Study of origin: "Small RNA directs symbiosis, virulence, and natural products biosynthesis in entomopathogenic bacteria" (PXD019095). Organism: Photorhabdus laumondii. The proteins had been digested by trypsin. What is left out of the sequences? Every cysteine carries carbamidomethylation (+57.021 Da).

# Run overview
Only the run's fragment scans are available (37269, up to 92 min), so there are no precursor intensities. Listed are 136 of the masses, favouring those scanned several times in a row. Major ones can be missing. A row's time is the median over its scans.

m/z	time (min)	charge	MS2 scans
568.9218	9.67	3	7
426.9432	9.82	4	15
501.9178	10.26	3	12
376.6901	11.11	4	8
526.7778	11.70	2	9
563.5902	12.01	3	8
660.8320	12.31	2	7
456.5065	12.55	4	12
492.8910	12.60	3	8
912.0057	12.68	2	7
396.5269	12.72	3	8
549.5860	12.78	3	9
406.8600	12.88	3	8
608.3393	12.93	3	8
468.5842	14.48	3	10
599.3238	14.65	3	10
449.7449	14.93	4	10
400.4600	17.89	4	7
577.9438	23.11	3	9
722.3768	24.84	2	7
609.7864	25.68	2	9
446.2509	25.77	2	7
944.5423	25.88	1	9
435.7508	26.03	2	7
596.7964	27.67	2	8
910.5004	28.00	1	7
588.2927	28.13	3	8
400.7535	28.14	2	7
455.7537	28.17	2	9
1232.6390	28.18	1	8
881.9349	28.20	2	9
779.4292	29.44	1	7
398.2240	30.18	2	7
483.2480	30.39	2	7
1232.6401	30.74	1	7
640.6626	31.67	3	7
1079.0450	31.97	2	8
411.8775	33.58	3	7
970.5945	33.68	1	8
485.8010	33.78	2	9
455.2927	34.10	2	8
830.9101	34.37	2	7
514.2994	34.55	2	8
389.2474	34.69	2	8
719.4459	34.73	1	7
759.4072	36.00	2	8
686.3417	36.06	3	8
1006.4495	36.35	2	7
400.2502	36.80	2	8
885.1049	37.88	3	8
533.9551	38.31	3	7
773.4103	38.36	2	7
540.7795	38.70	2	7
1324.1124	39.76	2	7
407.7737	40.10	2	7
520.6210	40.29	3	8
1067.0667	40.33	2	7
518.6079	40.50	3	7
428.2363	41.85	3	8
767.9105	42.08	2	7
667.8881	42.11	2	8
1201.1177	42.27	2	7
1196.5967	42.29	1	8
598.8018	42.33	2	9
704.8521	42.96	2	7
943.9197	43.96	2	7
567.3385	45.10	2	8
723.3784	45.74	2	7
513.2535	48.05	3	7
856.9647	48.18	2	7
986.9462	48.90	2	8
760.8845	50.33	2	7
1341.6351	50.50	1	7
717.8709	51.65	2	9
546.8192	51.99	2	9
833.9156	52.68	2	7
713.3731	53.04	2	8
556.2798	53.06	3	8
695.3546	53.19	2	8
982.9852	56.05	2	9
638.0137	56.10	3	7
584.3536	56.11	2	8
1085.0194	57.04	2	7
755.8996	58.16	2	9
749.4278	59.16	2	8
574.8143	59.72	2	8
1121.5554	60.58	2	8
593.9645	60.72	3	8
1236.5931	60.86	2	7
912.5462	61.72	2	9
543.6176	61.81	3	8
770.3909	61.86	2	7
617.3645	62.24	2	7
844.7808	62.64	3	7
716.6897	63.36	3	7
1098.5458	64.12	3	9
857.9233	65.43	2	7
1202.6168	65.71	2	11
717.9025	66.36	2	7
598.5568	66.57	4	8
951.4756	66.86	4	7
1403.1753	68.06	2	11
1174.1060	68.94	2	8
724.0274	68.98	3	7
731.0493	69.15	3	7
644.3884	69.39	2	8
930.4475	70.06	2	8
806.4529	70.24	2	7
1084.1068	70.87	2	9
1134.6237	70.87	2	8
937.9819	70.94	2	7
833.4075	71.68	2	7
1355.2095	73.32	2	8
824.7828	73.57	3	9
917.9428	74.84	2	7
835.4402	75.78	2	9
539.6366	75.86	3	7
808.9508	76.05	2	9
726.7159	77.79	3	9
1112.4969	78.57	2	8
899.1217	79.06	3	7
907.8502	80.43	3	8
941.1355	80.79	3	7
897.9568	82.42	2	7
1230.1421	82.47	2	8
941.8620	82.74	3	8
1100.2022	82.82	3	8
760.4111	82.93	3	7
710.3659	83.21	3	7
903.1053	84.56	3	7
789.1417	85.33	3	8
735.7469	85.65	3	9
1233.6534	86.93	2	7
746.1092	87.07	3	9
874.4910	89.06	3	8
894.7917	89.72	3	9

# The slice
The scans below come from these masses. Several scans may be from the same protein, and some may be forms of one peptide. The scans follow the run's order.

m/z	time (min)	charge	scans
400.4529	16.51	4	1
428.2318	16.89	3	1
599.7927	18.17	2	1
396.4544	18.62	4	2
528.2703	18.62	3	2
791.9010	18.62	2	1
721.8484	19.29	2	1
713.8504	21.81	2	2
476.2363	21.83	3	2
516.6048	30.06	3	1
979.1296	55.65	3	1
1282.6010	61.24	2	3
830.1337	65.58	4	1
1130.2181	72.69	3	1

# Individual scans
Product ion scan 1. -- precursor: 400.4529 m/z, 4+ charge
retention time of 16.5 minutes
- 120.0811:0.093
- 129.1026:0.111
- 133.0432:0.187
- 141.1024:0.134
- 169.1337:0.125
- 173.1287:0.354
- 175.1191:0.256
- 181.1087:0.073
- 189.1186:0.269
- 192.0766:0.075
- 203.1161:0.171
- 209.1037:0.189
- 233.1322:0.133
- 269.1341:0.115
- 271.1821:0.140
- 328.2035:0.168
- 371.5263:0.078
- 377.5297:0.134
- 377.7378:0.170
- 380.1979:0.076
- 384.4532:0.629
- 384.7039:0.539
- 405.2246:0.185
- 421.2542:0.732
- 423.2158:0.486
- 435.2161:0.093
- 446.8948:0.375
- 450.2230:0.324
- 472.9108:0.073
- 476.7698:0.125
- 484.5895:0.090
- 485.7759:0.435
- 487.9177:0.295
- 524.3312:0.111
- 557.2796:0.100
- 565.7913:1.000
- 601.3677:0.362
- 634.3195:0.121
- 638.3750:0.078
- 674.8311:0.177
Annotation: 175.1191 = y1 +R | 271.1821 = y4(2+) +PIR | 328.2035 = y5(2+) +N | 377.7378 = y6(2+) +V | 421.2542 = y7(2+) +S | 485.7759 = y8(2+) +E | 565.7913 = y9(2+) +C | 377.5297 = y9(3+) | 634.3195 = y10(2+) +H | 423.2158 = y10(3+) | 446.8948 = y11(3+) +A | 484.5895 = y12(3+) +L | 524.3312 = y4-NH3 | 638.3750 = y5-NH3 | 476.7698 = y8-H2O(2+) | 557.2796 = y9-NH3(2+) | 405.2246 = b4-CH4SO | 233.1322 = a2 | 384.4532 = parent-CH4SO(4+) | 181.1087 = int AH-CO | 209.1037 = int AH | 133.0432 = immonium C(cam) | 384.7039 = parent-CH4SO(4+) M+1
Likeliest peptide: M(+15.99)LAHCESVNPIRR [99%]
From: Enoyl-[acyl-carrier-protein] reductase [NADH] (fabI, A0A6L9JFZ7)

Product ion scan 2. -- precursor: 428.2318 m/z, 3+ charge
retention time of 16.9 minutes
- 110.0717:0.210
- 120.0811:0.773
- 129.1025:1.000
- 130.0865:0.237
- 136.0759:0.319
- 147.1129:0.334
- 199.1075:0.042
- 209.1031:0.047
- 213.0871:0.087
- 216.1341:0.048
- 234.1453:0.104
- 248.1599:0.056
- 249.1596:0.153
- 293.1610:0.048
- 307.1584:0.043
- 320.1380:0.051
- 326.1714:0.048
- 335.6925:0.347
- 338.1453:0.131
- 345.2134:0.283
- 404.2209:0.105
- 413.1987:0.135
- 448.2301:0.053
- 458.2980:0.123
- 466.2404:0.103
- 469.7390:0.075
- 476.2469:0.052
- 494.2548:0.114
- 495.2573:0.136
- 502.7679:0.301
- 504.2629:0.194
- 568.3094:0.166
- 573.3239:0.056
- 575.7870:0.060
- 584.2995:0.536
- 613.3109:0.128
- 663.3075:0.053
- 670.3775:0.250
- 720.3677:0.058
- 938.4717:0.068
Annotation: 147.1129 = y1 +K | 248.1599 = y2 +T | 345.2134 = y3 +P | 458.2980 = y4 +I | 573.3239 = y5 +D | 670.3775 = y6 +P | 335.6925 = y6(2+) | 404.2209 = y7(2+) +H | 504.2629 = y9(2+) +EA | 568.3094 = y10(2+) +K | 476.2469 = b4 | 613.3109 = b5 +H | 307.1584 = b5(2+) | 413.1987 = b7(2+) +PD | 938.4717 = b8 +I | 469.7390 = b8(2+) | 129.1025 = y1-H2O | 130.0865 = y1-NH3 | 495.2573 = y9-H2O(2+) | 199.1075 = int PT | 209.1031 = int AH | 213.0871 = int PD | 320.1380 = int EAH-H2O | 326.1714 = int PDI | 338.1453 = int EAH | 466.2404 = int KEAH | 110.0717 = immonium H | 120.0811 = immonium F
Likeliest peptide: FKEAHPDIPTK [99%]
From: Lipoyl synthase (lipA, Q7N767)

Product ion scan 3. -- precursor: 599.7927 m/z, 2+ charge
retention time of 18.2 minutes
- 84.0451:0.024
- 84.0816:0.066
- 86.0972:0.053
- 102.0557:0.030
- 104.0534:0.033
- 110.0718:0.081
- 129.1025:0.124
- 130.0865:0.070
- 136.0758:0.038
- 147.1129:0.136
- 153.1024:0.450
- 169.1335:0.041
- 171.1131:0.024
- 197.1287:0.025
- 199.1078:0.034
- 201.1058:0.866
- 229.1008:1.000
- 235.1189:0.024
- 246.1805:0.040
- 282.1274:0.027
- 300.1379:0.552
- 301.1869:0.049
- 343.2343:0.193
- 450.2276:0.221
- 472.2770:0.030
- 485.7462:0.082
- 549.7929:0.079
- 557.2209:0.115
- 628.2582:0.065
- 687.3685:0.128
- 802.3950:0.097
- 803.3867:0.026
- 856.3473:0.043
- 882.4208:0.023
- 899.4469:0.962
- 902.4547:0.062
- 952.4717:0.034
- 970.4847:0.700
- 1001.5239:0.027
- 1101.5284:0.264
Annotation: 147.1129 = y1 +K | 246.1805 = y2 +V | 343.2343 = y3 +P | 472.2770 = y4 +E | 687.3685 = y6 +TN | 802.3950 = y7 +D | 899.4469 = y8 +P | 450.2276 = y8(2+) | 970.4847 = y9 +A | 485.7462 = y9(2+) | 1101.5284 = y10 +M | 229.1008 = b2 +PM | 300.1379 = b3 +A | 856.3473 = b8 | 129.1025 = y1-H2O | 130.0865 = y1-NH3 | 882.4208 = y8-NH3 | 952.4717 = y9-H2O | 282.1274 = b3-H2O | 201.1058 = a2 | 169.1335 = int PV-CO | 197.1287 = int PV | 557.2209 = int PDTNE | 84.0451 = immonium E-H2O | 84.0816 = immonium K-NH3 | 102.0557 = immonium E | 104.0534 = immonium M | 803.3867 = y7 M+1
Likeliest peptide: PMAPDTNEPVK [99%]
From: Lipoyl synthase (lipA, Q7N767)

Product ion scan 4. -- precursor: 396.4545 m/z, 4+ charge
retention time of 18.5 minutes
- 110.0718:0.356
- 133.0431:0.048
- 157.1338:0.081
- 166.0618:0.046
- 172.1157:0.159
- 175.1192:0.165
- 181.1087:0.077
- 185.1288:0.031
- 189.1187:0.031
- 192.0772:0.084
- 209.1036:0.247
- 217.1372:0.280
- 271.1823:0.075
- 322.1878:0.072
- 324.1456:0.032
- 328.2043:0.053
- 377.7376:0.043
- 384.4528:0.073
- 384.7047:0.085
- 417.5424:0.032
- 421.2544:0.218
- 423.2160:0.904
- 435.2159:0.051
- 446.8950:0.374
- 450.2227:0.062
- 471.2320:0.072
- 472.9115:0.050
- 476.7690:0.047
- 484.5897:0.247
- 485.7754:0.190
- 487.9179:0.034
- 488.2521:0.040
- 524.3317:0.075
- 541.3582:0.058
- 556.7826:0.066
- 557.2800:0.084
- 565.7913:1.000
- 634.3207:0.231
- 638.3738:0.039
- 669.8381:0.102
Compared with scan 1, the neutral mass is about 15.99 Da lighter. The peaks in common include that scan's y6(2+), y7(2+), y8(2+), y9(2+), y10(2+), y10(3+), y11(3+) and y12(3+).
Annotation: 175.1192 = y1 +R | 541.3582 = y4 +PIR | 271.1823 = y4(2+) | 328.2043 = y5(2+) +N | 377.7376 = y6(2+) +V | 421.2544 = y7(2+) +S | 485.7754 = y8(2+) +E | 565.7913 = y9(2+) +C | 634.3207 = y10(2+) +H | 423.2160 = y10(3+) | 669.8381 = y11(2+) +A | 446.8950 = y11(3+) | 484.5897 = y12(3+) +L | 524.3317 = y4-NH3 | 638.3738 = y5-NH3 | 476.7690 = y8-H2O(2+) | 556.7826 = y9-H2O(2+) | 557.2800 = y9-NH3(2+) | 435.2159 = b4-H2O | 217.1372 = a2 | 157.1338 = int LA-CO | 181.1087 = int AH-CO | 185.1288 = int LA | 209.1036 = int AH | 322.1878 = int LAH | 110.0718 = immonium H | 133.0431 = immonium C(cam)
Likeliest peptide: MLAHCESVNPIRR [99%]
From: Enoyl-[acyl-carrier-protein] reductase [NADH] (fabI, A0A6L9JFZ7)

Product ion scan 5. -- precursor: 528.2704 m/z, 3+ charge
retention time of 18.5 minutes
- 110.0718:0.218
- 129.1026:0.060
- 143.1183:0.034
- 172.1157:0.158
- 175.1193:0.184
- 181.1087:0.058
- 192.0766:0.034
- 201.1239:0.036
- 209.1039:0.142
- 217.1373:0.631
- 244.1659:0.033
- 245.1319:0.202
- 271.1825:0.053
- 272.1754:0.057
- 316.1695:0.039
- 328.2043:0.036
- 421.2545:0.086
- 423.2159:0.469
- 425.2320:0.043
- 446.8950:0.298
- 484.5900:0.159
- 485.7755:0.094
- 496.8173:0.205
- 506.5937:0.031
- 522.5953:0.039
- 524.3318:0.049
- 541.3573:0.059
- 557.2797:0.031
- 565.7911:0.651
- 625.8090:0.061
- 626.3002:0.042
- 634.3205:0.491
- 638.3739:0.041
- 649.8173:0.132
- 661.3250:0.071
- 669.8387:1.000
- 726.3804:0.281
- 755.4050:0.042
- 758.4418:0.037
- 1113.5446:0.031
The same neutral mass as scan 4, at another charge and at about the same time. Shared peaks include scan 4's y7(2+), y8(2+), y9(2+), y10(2+), y10(3+), y11(2+), y11(3+) and y12(3+).
Annotation: 175.1193 = y1 +R | 541.3573 = y4 +PIR | 271.1825 = y4(2+) | 328.2043 = y5(2+) +N | 421.2545 = y7(2+) +SV | 485.7755 = y8(2+) +E | 565.7911 = y9(2+) +C | 634.3205 = y10(2+) +H | 423.2159 = y10(3+) | 669.8387 = y11(2+) +A | 446.8950 = y11(3+) | 726.3804 = y12(2+) +L | 484.5900 = y12(3+) | 245.1319 = b2 +ML | 316.1695 = b3 +A | 524.3318 = y4-NH3 | 638.3739 = y5-NH3 | 1113.5446 = y9-NH3 | 557.2797 = y9-NH3(2+) | 625.8090 = y10-NH3(2+) | 661.3250 = y11-NH3(2+) | 217.1373 = a2 | 522.5953 = parent-NH3(3+) | 181.1087 = int AH-CO | 209.1039 = int AH | 110.0718 = immonium H | 626.3002 = y10-NH3(2+) M+1
Likeliest peptide: MLAHCESVNPIRR [99%]
From: Enoyl-[acyl-carrier-protein] reductase [NADH] (fabI, A0A6L9JFZ7)

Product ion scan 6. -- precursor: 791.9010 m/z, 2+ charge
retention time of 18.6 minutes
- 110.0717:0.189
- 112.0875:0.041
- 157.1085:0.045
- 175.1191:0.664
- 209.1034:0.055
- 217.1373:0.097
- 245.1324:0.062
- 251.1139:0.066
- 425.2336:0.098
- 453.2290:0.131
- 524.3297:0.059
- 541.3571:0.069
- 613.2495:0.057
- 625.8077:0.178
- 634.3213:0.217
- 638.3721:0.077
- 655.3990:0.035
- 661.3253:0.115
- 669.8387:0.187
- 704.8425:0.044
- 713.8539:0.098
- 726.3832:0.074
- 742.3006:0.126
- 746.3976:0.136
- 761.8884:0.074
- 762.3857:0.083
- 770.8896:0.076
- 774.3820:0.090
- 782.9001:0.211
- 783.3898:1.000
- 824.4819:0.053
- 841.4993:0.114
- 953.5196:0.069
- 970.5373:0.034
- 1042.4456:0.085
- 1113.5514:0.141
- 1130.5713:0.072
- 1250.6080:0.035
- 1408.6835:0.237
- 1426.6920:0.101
The same neutral mass as scan 4, at another charge and at about the same time. The peaks in common include scan 4's y1, y4, y10(2+) and y11(2+).
Annotation: 175.1191 = y1 +R | 541.3571 = y4 +PIR | 655.3990 = y5 +N | 841.4993 = y7 +SV | 970.5373 = y8 +E | 1130.5713 = y9 +C | 634.3213 = y10(2+) +H | 669.8387 = y11(2+) +A | 726.3832 = y12(2+) +L | 245.1324 = b2 +ML | 453.2290 = b4 +AH | 742.3006 = b6 +CE | 1042.4456 = b9 +SVN | 1408.6835 = b12 +PIR | 704.8425 = b12(2+) | 157.1085 = y1-H2O | 524.3297 = y4-NH3 | 638.3721 = y5-NH3 | 824.4819 = y7-NH3 | 953.5196 = y8-NH3 | 1113.5514 = y9-NH3 | 1250.6080 = y10-NH3 | 625.8077 = y10-NH3(2+) | 661.3253 = y11-NH3(2+) | 217.1373 = a2 | 425.2336 = a4 | 782.9001 = parent-H2O(2+) | 783.3898 = parent-NH3(2+) | 209.1034 = int AH | 110.0717 = immonium H | 112.0875 = immonium R-NH3
Likeliest peptide: MLAHCESVNPIRR [99%]
From: Enoyl-[acyl-carrier-protein] reductase [NADH] (fabI, A0A6L9JFZ7)

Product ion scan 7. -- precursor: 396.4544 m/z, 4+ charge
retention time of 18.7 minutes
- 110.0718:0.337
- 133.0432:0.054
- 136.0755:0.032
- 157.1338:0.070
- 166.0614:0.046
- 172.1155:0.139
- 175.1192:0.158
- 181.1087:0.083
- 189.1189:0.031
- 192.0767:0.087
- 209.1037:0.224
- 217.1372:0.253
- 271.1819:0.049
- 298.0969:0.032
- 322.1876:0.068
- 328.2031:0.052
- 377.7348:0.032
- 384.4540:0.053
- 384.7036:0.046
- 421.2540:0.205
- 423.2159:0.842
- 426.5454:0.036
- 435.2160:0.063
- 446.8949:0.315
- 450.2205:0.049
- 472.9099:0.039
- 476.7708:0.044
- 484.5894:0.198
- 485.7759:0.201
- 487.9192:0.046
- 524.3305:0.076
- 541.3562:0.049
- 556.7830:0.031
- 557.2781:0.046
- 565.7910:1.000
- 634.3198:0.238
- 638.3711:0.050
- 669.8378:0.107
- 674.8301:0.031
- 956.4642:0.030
The same precursor as scan 4 and at about the same time. The peaks in common include scan 4's y7(2+), y8(2+), y9(2+), y10(2+), y10(3+), y11(2+), y11(3+) and y12(3+).
Annotation: 175.1192 = y1 +R | 541.3562 = y4 +PIR | 271.1819 = y4(2+) | 328.2031 = y5(2+) +N | 377.7348 = y6(2+) +V | 421.2540 = y7(2+) +S | 485.7759 = y8(2+) +E | 565.7910 = y9(2+) +C | 634.3198 = y10(2+) +H | 423.2159 = y10(3+) | 669.8378 = y11(2+) +A | 446.8949 = y11(3+) | 484.5894 = y12(3+) +L | 524.3305 = y4-NH3 | 638.3711 = y5-NH3 | 476.7708 = y8-H2O(2+) | 556.7830 = y9-H2O(2+) | 557.2781 = y9-NH3(2+) | 435.2160 = b4-H2O | 217.1372 = a2 | 181.1087 = int AH-CO | 209.1037 = int AH | 298.0969 = int HC | 322.1876 = int LAH | 110.0718 = immonium H | 133.0432 = immonium C(cam)
Likeliest peptide: MLAHCESVNPIRR [99%]
From: Enoyl-[acyl-carrier-protein] reductase [NADH] (fabI, A0A6L9JFZ7)

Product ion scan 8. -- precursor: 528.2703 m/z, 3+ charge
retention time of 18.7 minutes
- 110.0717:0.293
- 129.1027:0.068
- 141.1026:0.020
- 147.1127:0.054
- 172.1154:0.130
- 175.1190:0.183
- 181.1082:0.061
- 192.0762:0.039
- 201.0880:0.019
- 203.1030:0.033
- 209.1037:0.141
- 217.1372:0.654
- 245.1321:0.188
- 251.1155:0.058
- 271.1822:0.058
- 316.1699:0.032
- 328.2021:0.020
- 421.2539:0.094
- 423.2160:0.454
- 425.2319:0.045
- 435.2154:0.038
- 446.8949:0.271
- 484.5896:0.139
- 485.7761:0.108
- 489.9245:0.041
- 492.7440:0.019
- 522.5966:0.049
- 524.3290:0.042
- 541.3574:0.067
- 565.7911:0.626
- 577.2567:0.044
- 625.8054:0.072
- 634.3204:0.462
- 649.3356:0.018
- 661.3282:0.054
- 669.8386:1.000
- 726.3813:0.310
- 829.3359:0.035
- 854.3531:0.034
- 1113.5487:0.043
The same neutral mass as scan 4, in a different charge state and at about the same time. Recurring here: scan 4's y7(2+), y8(2+), y9(2+), y10(2+), y10(3+), y11(2+), y11(3+) and y12(3+).
Annotation: 175.1190 = y1 +R | 541.3574 = y4 +PIR | 271.1822 = y4(2+) | 328.2021 = y5(2+) +N | 421.2539 = y7(2+) +SV | 485.7761 = y8(2+) +E | 565.7911 = y9(2+) +C | 634.3204 = y10(2+) +H | 423.2160 = y10(3+) | 669.8386 = y11(2+) +A | 446.8949 = y11(3+) | 726.3813 = y12(2+) +L | 484.5896 = y12(3+) | 245.1321 = b2 +ML | 316.1699 = b3 +A | 829.3359 = b7 | 524.3290 = y4-NH3 | 1113.5487 = y9-NH3 | 625.8054 = y10-NH3(2+) | 661.3282 = y11-NH3(2+) | 435.2154 = b4-H2O | 217.1372 = a2 | 522.5966 = parent-NH3(3+) | 181.1082 = int AH-CO | 209.1037 = int AH | 110.0717 = immonium H
Likeliest peptide: MLAHCESVNPIRR [99%]
From: Enoyl-[acyl-carrier-protein] reductase [NADH] (fabI, A0A6L9JFZ7)

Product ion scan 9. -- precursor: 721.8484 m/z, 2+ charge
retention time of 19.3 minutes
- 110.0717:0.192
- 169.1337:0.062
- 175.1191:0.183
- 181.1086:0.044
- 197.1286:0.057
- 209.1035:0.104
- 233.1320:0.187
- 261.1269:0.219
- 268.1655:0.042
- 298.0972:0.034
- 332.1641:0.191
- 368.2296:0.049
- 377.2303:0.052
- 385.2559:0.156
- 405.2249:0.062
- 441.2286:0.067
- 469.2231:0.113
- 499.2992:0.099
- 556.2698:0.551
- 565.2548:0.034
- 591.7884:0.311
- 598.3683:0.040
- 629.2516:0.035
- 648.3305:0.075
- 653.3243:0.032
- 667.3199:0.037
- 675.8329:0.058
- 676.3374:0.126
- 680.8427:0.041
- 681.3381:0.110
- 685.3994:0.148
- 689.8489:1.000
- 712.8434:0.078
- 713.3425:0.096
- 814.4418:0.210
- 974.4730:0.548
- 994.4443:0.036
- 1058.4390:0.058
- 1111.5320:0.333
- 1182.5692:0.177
Annotation: 175.1191 = y1 +R | 385.2559 = y3 +PI | 499.2992 = y4 +N | 598.3683 = y5 +V | 685.3994 = y6 +S | 814.4418 = y7 +E | 974.4730 = y8 +C | 1111.5320 = y9 +H | 556.2698 = y9(2+) | 1182.5692 = y10 +A | 591.7884 = y10(2+) | 648.3305 = y11(2+) +L | 261.1269 = b2 +M(+15.99)L | 332.1641 = b3 +A | 469.2231 = b4 +H | 629.2516 = b5 +C | 1058.4390 = b9 | 368.2296 = y3-NH3 | 197.1286 = b2-CH4SO | 268.1655 = b3-CH4SO | 405.2249 = b4-CH4SO | 565.2548 = b5-CH4SO | 994.4443 = b9-CH4SO | 233.1320 = a2 | 441.2286 = a4 | 689.8489 = parent-CH4SO(2+) | 712.8434 = parent-H2O(2+) | 181.1086 = int AH-CO | 209.1035 = int AH | 298.0972 = int HC | 110.0717 = immonium H | 713.3425 = parent-H2O(2+) M+1
Likeliest peptide: M(+15.99)LAHCESVNPIR [99%]
From: Enoyl-[acyl-carrier-protein] reductase [NADH] (fabI, A0A6L9JFZ7)

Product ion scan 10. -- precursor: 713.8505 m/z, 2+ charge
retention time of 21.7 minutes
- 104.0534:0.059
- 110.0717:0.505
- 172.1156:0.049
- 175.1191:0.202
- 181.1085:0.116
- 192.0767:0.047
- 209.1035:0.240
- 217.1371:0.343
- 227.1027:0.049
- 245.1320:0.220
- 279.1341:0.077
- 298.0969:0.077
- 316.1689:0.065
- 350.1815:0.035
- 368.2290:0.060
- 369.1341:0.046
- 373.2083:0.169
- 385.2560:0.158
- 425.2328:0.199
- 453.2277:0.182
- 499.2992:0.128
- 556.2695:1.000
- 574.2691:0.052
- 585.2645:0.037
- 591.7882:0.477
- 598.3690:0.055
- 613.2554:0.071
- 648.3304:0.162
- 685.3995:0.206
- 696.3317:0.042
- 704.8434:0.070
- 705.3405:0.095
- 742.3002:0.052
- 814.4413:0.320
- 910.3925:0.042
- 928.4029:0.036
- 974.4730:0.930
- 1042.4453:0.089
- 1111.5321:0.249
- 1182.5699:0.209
Relative to scan 9, the neutral mass is about 16.00 Da lighter. Recurring here: scan 9's y6, y7, y8, y9, y9(2+), y10, y10(2+) and y11(2+). Moved by the same mass: that scan's b2 to 245.1320, b3 to 316.1689, b4 to 453.2277, b5 to 613.2554, b9 to 1042.4453.
Annotation: 175.1191 = y1 +R | 385.2560 = y3 +PI | 499.2992 = y4 +N | 598.3690 = y5 +V | 685.3995 = y6 +S | 814.4413 = y7 +E | 974.4730 = y8 +C | 1111.5321 = y9 +H | 556.2695 = y9(2+) | 1182.5699 = y10 +A | 591.7882 = y10(2+) | 648.3304 = y11(2+) +L | 245.1320 = b2 +ML | 316.1689 = b3 +A | 453.2277 = b4 +H | 613.2554 = b5 +C | 742.3002 = b6 +E | 928.4029 = b8 +SV | 1042.4453 = b9 +N | 368.2290 = y3-NH3 | 910.3925 = b8-H2O | 217.1371 = a2 | 425.2328 = a4 | 585.2645 = a5 | 704.8434 = parent-H2O(2+) | 705.3405 = parent-NH3(2+) | 181.1085 = int AH-CO | 209.1035 = int AH | 298.0969 = int HC | 369.1341 = int AHC | 104.0534 = immonium M | 110.0717 = immonium H
Likeliest peptide: MLAHCESVNPIR [99%]
From: Enoyl-[acyl-carrier-protein] reductase [NADH] (fabI, A0A6L9JFZ7)

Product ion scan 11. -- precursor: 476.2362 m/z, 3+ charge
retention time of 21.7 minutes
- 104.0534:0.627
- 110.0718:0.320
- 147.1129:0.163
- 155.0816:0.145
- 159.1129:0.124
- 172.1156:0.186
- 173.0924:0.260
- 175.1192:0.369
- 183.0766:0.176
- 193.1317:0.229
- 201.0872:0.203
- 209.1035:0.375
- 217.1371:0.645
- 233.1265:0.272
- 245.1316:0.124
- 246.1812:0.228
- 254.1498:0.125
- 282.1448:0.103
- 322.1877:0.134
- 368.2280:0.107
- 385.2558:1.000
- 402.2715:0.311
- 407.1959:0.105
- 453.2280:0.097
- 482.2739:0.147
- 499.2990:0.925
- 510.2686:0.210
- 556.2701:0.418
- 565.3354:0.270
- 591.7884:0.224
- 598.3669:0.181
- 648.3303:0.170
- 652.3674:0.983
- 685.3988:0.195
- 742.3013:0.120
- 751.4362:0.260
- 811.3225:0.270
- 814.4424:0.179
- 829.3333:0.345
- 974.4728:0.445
Same neutral mass as scan 10, at another charge and at about the same time. The peaks in common include that scan's y4, y5, y6, y7, y8, y9(2+), y10(2+) and y11(2+).
Annotation: 175.1192 = y1 +R | 385.2558 = y3 +PI | 193.1317 = y3(2+) | 499.2990 = y4 +N | 598.3669 = y5 +V | 685.3988 = y6 +S | 814.4424 = y7 +E | 974.4728 = y8 +C | 556.2701 = y9(2+) +H | 591.7884 = y10(2+) +A | 648.3303 = y11(2+) +L | 245.1316 = b2 +ML | 453.2280 = b4 +AH | 742.3013 = b6 +CE | 829.3333 = b7 +S | 368.2280 = y3-NH3 | 482.2739 = y4-NH3 | 811.3225 = b7-H2O | 217.1371 = a2 | 209.1035 = int AH | 322.1877 = int LAH | 104.0534 = immonium M | 110.0718 = immonium H
Likeliest peptide: MLAHCESVNPIR [99%]
From: Enoyl-[acyl-carrier-protein] reductase [NADH] (fabI, A0A6L9JFZ7)
Further peaks fit a co-eluting peptide: EAVSYGVVK, charge 2, m/z 476.26; its peaks: 147.1129 = y1 | 201.0872 = b2 | 246.1812 = y2 | 402.2715 = y4 | 565.3354 = y5 | 652.3674 = y6 | 751.4362 = y7

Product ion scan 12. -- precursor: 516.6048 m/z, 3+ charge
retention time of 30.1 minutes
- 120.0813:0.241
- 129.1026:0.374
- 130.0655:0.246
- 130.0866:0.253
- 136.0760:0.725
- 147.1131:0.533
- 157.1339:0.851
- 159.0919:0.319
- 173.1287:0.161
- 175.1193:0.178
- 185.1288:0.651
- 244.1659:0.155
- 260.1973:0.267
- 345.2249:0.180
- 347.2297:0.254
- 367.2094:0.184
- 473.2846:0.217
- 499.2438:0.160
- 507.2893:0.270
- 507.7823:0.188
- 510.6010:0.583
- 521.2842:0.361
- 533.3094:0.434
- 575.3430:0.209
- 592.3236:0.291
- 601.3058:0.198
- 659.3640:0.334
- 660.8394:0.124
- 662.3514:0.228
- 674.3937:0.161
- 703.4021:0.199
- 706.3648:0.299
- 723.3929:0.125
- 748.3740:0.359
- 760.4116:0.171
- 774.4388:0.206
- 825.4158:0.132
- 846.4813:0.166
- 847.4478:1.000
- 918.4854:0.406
Annotation: 147.1131 = y1 +K | 260.1973 = y2 +L | 347.2297 = y3 +S | 533.3094 = y4 +W | 662.3514 = y5 +E | 825.4158 = y6 +Y | 660.8394 = y11(2+) | 723.3929 = b7 | 129.1026 = y1-H2O | 130.0866 = y1-NH3 | 367.2094 = b3-NH3 | 521.2842 = b5-NH3 | 592.3236 = b6-NH3 | 706.3648 = b7-NH3 | 499.2438 = b9-H2O(2+) | 510.6010 = parent-H2O(3+) | 136.0760 = immonium Y | 159.0919 = immonium W
Likeliest peptide: QVRPGANYEWSLK [99%]
From: Lipoyl synthase (lipA, Q7N767)
Further peaks fit a co-eluting peptide: LASTWQGIR, charge 2, m/z 516.29; its peaks: 175.1193 = y1 | 185.1288 = b2 | 345.2249 = y3 | 473.2846 = y4 | 659.3640 = y5 | 760.4116 = y6 | 847.4478 = y7 | 918.4854 = y8

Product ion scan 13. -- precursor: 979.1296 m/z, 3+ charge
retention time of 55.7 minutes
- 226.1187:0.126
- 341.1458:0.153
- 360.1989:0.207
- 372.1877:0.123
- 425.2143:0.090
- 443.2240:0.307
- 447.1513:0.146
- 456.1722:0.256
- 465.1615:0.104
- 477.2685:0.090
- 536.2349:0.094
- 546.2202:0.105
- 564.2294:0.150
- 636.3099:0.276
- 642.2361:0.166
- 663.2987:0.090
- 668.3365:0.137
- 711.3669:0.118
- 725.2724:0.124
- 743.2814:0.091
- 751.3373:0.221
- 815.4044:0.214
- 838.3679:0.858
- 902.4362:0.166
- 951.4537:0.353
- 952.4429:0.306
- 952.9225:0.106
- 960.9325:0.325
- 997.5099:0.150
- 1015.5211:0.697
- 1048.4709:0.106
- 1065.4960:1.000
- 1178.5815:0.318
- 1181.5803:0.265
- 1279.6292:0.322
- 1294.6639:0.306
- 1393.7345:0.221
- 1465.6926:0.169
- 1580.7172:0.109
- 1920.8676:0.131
Annotation: 360.1989 = y3 +GQR | 636.3099 = y5 +FE | 751.3373 = y6 +D | 838.3679 = y7 +S | 951.4537 = y8 +L | 1065.4960 = y9 +N | 1178.5815 = y10 +I | 1279.6292 = y11 +T | 1465.6926 = y13 +GE | 1580.7172 = y14 +D | 1920.8676 = y17 +PDQ | 960.9325 = y17(2+) | 372.1877 = b4 | 443.2240 = b5 +A | 668.3365 = b7 +PQ | 815.4044 = b8 +F | 902.4362 = b9 +S | 1015.5211 = b10 +L | 1048.4709 = y9-NH3 | 425.2143 = b5-H2O | 997.5099 = b10-H2O | 226.1187 = int PQ | 341.1458 = int PDQ | 456.1722 = int PDQD | 642.2361 = int PDQDGE | 952.4429 = y8 M+1
Likeliest peptide: AGDKAPQFSLPDQDGETINLSDFEGQR [99%]
From: thioredoxin-dependent peroxiredoxin (GPY51_01100, A0A6L9JEX2)
Further peaks fit a co-eluting peptide: EGYDVVIDANAVAYSVSGK, charge 2, m/z 978.98; its peaks: 465.1615 = b4 | 477.2685 = y5 | 564.2294 = b5 | 663.2987 = b6 | 711.3669 = y7 | 1181.5803 = y12 | 1294.6639 = y13 | 1393.7345 = y14

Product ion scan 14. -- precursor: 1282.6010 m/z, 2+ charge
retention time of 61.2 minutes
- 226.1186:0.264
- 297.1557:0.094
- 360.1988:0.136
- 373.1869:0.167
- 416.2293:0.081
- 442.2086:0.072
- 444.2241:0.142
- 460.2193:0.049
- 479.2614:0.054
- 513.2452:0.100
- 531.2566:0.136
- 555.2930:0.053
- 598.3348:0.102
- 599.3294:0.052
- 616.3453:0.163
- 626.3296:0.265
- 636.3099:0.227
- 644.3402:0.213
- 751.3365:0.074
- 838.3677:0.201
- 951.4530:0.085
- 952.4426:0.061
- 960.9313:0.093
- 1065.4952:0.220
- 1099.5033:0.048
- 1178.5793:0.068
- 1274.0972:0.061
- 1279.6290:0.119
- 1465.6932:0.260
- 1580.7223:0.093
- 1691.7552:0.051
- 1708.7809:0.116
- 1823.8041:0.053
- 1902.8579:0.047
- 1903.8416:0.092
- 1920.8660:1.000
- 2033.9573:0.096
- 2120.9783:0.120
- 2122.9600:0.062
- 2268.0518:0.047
Against scan 13, this peptide measures about 371.18 Da lighter. Recurring here: that scan's y8, y9, y10, y11, y13, y14, y17 and y17(2+). Shifted by that mass: scan 13's b7 to 297.1557 (b3 here), b8 to 444.2241 (b4 here), b9 to 531.2566 (b5 here), b10 to 644.3402 (b6 here).
Annotation: 360.1988 = y3 +GQR | 636.3099 = y5 +FE | 751.3365 = y6 +D | 838.3677 = y7 +S | 951.4530 = y8 +L | 1065.4952 = y9 +N | 1178.5793 = y10 +I | 1279.6290 = y11 +T | 1465.6932 = y13 +GE | 1580.7223 = y14 +D | 1708.7809 = y15 +Q | 1823.8041 = y16 +D | 1920.8660 = y17 +P | 960.9313 = y17(2+) | 2033.9573 = y18 +L | 2120.9783 = y19 +S | 2268.0518 = y20 +F | 297.1557 = b3 +APQ | 444.2241 = b4 +F | 531.2566 = b5 +S | 644.3402 = b6 +L | 1099.5033 = b10 | 1691.7552 = y15-NH3 | 1902.8579 = y17-H2O | 1903.8416 = y17-NH3 | 513.2452 = b5-H2O | 626.3296 = b6-H2O | 416.2293 = a4 | 616.3453 = a6 | 226.1186 = int PQ | 373.1869 = int PQF | 460.2193 = int PQFS | 952.4426 = y8 M+1
Likeliest peptide: APQFSLPDQDGETINLSDFEGQR [99%]
From: thioredoxin-dependent peroxiredoxin (GPY51_01100, A0A6L9JEX2)

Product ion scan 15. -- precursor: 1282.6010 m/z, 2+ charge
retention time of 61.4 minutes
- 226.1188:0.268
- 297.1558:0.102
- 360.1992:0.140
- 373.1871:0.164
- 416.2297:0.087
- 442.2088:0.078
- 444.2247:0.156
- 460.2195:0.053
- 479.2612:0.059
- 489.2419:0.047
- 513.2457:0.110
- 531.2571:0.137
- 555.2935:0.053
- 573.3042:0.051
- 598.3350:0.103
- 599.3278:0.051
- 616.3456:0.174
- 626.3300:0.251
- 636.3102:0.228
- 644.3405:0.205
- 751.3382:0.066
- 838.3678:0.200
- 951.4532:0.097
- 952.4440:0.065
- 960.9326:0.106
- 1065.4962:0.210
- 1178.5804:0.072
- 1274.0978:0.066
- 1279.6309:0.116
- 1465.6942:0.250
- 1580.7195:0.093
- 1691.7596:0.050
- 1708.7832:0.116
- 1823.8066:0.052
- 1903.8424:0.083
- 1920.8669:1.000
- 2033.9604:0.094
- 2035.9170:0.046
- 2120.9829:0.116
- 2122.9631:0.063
Same precursor as scan 14 and at about the same time. Recurring here: that scan's y11, y13, y14, y15, y16, y17, y17(2+) and y19.
Annotation: 360.1992 = y3 +GQR | 489.2419 = y4 +E | 636.3102 = y5 +F | 751.3382 = y6 +D | 838.3678 = y7 +S | 951.4532 = y8 +L | 1065.4962 = y9 +N | 1178.5804 = y10 +I | 1279.6309 = y11 +T | 1465.6942 = y13 +GE | 1580.7195 = y14 +D | 1708.7832 = y15 +Q | 1823.8066 = y16 +D | 1920.8669 = y17 +P | 960.9326 = y17(2+) | 2120.9829 = y19 +SL | 297.1558 = b3 +APQ | 444.2247 = b4 +F | 531.2571 = b5 +S | 644.3405 = b6 +L | 1691.7596 = y15-NH3 | 1903.8424 = y17-NH3 | 513.2457 = b5-H2O | 626.3300 = b6-H2O | 416.2297 = a4 | 616.3456 = a6 | 1274.0978 = parent-NH3(2+) | 226.1188 = int PQ | 373.1871 = int PQF | 460.2195 = int PQFS | 573.3042 = int PQFSL | 952.4440 = y8 M+1
Likeliest peptide: APQFSLPDQDGETINLSDFEGQR [99%]
From: thioredoxin-dependent peroxiredoxin (GPY51_01100, A0A6L9JEX2)

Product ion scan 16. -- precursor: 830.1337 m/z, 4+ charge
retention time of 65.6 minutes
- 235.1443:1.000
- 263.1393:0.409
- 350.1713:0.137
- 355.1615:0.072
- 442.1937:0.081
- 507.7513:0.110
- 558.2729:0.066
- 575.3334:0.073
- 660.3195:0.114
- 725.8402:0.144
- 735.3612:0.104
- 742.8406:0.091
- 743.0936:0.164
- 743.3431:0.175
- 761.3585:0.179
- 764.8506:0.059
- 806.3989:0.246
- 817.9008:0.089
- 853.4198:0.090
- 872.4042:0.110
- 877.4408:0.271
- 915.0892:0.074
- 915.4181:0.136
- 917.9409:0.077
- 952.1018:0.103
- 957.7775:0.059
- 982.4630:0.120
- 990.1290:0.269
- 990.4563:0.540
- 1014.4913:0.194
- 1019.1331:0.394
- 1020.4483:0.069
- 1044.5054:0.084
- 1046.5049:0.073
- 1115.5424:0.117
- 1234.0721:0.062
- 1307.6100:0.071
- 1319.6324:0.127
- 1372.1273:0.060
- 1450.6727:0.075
Annotation: 575.3334 = y5 | 735.3612 = y6 +C | 806.3989 = y7 +A | 877.4408 = y8 +A | 1014.4913 = y9 +H | 507.7513 = y9(2+) | 1115.5424 = y10 +T | 558.2729 = y10(2+) | 1319.6324 = y12 +GF | 660.3195 = y12(2+) | 1450.6727 = y13 +M | 725.8402 = y13(2+) | 761.3585 = y14(2+) +A | 817.9008 = y15(2+) +L | 853.4198 = y16(2+) +A | 917.9409 = y17(2+) +E | 982.4630 = y18(2+) +E | 1046.5049 = y19(2+) +K | 1234.0721 = y22(2+) +DEM | 1307.6100 = y23(2+) +F | 957.7775 = y25(3+) +QE | 990.1290 = y26(3+) +P | 742.8406 = y26(4+) | 1019.1331 = y27(3+) +S | 263.1393 = b2 +YV | 350.1713 = b3 +S | 235.1443 = a2 | 355.1615 = int PQE | 442.1937 = int SPQE | 743.0936 = y26(4+) M+1 | 743.3431 = y26(4+) M+2 | 990.4563 = y26(3+) M+1
Likeliest peptide: YVSPQEFDEMKEEALAMGFTHAACGPFVR [99%]
From: Lipoyl synthase (lipA, Q7N767)

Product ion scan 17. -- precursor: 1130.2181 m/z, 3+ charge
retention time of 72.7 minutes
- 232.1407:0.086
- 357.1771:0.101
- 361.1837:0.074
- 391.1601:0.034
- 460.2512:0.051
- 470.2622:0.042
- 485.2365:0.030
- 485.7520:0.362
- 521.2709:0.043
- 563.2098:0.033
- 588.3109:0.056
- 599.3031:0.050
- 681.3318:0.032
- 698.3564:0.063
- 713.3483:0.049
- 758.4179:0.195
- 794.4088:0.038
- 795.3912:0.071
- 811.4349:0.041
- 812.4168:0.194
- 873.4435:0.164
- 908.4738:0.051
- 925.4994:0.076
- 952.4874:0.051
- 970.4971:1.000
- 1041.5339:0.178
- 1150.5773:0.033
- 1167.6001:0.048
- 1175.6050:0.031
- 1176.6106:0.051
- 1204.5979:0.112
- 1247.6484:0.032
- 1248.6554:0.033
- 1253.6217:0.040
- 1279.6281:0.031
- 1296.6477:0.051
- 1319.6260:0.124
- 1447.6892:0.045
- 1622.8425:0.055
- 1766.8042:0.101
Annotation: -
Likeliest peptide: unknown

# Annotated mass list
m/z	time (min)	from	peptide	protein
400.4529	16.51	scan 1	M(+15.99)LAHCESVNPIRR	fabI
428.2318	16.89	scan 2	FKEAHPDIPTK	lipA
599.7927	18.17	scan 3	PMAPDTNEPVK	lipA
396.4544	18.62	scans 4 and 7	MLAHCESVNPIRR	fabI
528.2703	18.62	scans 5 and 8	MLAHCESVNPIRR	fabI
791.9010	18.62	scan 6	MLAHCESVNPIRR	fabI
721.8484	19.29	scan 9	M(+15.99)LAHCESVNPIR	fabI
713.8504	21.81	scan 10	MLAHCESVNPIR	fabI
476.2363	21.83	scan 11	MLAHCESVNPIR	fabI
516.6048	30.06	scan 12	QVRPGANYEWSLK	lipA
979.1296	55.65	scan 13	AGDKAPQFSLPDQDGETINLSDFEGQR	thioredoxin-dependent peroxiredoxin (A0A6L9JEX2)
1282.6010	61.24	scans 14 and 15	APQFSLPDQDGETINLSDFEGQR	thioredoxin-dependent peroxiredoxin (A0A6L9JEX2)
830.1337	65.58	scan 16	YVSPQEFDEMKEEALAMGFTHAACGPFVR	lipA
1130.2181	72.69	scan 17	unlabelled	-

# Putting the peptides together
- Scans 1, 4, 5, 6, 7, 8, 9, 10 and 11: 2 peptides of Enoyl-[acyl-carrier-protein] reductase [NADH] (fabI, A0A6L9JFZ7). These scans cover residues 206-218 of its 262 residues.
- Scans 2, 3, 12 and 16: 4 peptides of Lipoyl synthase (lipA, Q7N767). These scans cover residues 108-118, 204-216, 221-231 and 278-306 of its 321 residues.
- Scans 13, 14 and 15: 2 peptides of thioredoxin-dependent peroxiredoxin (GPY51_01100, A0A6L9JEX2). These scans cover residues 6-32 of its 156 residues.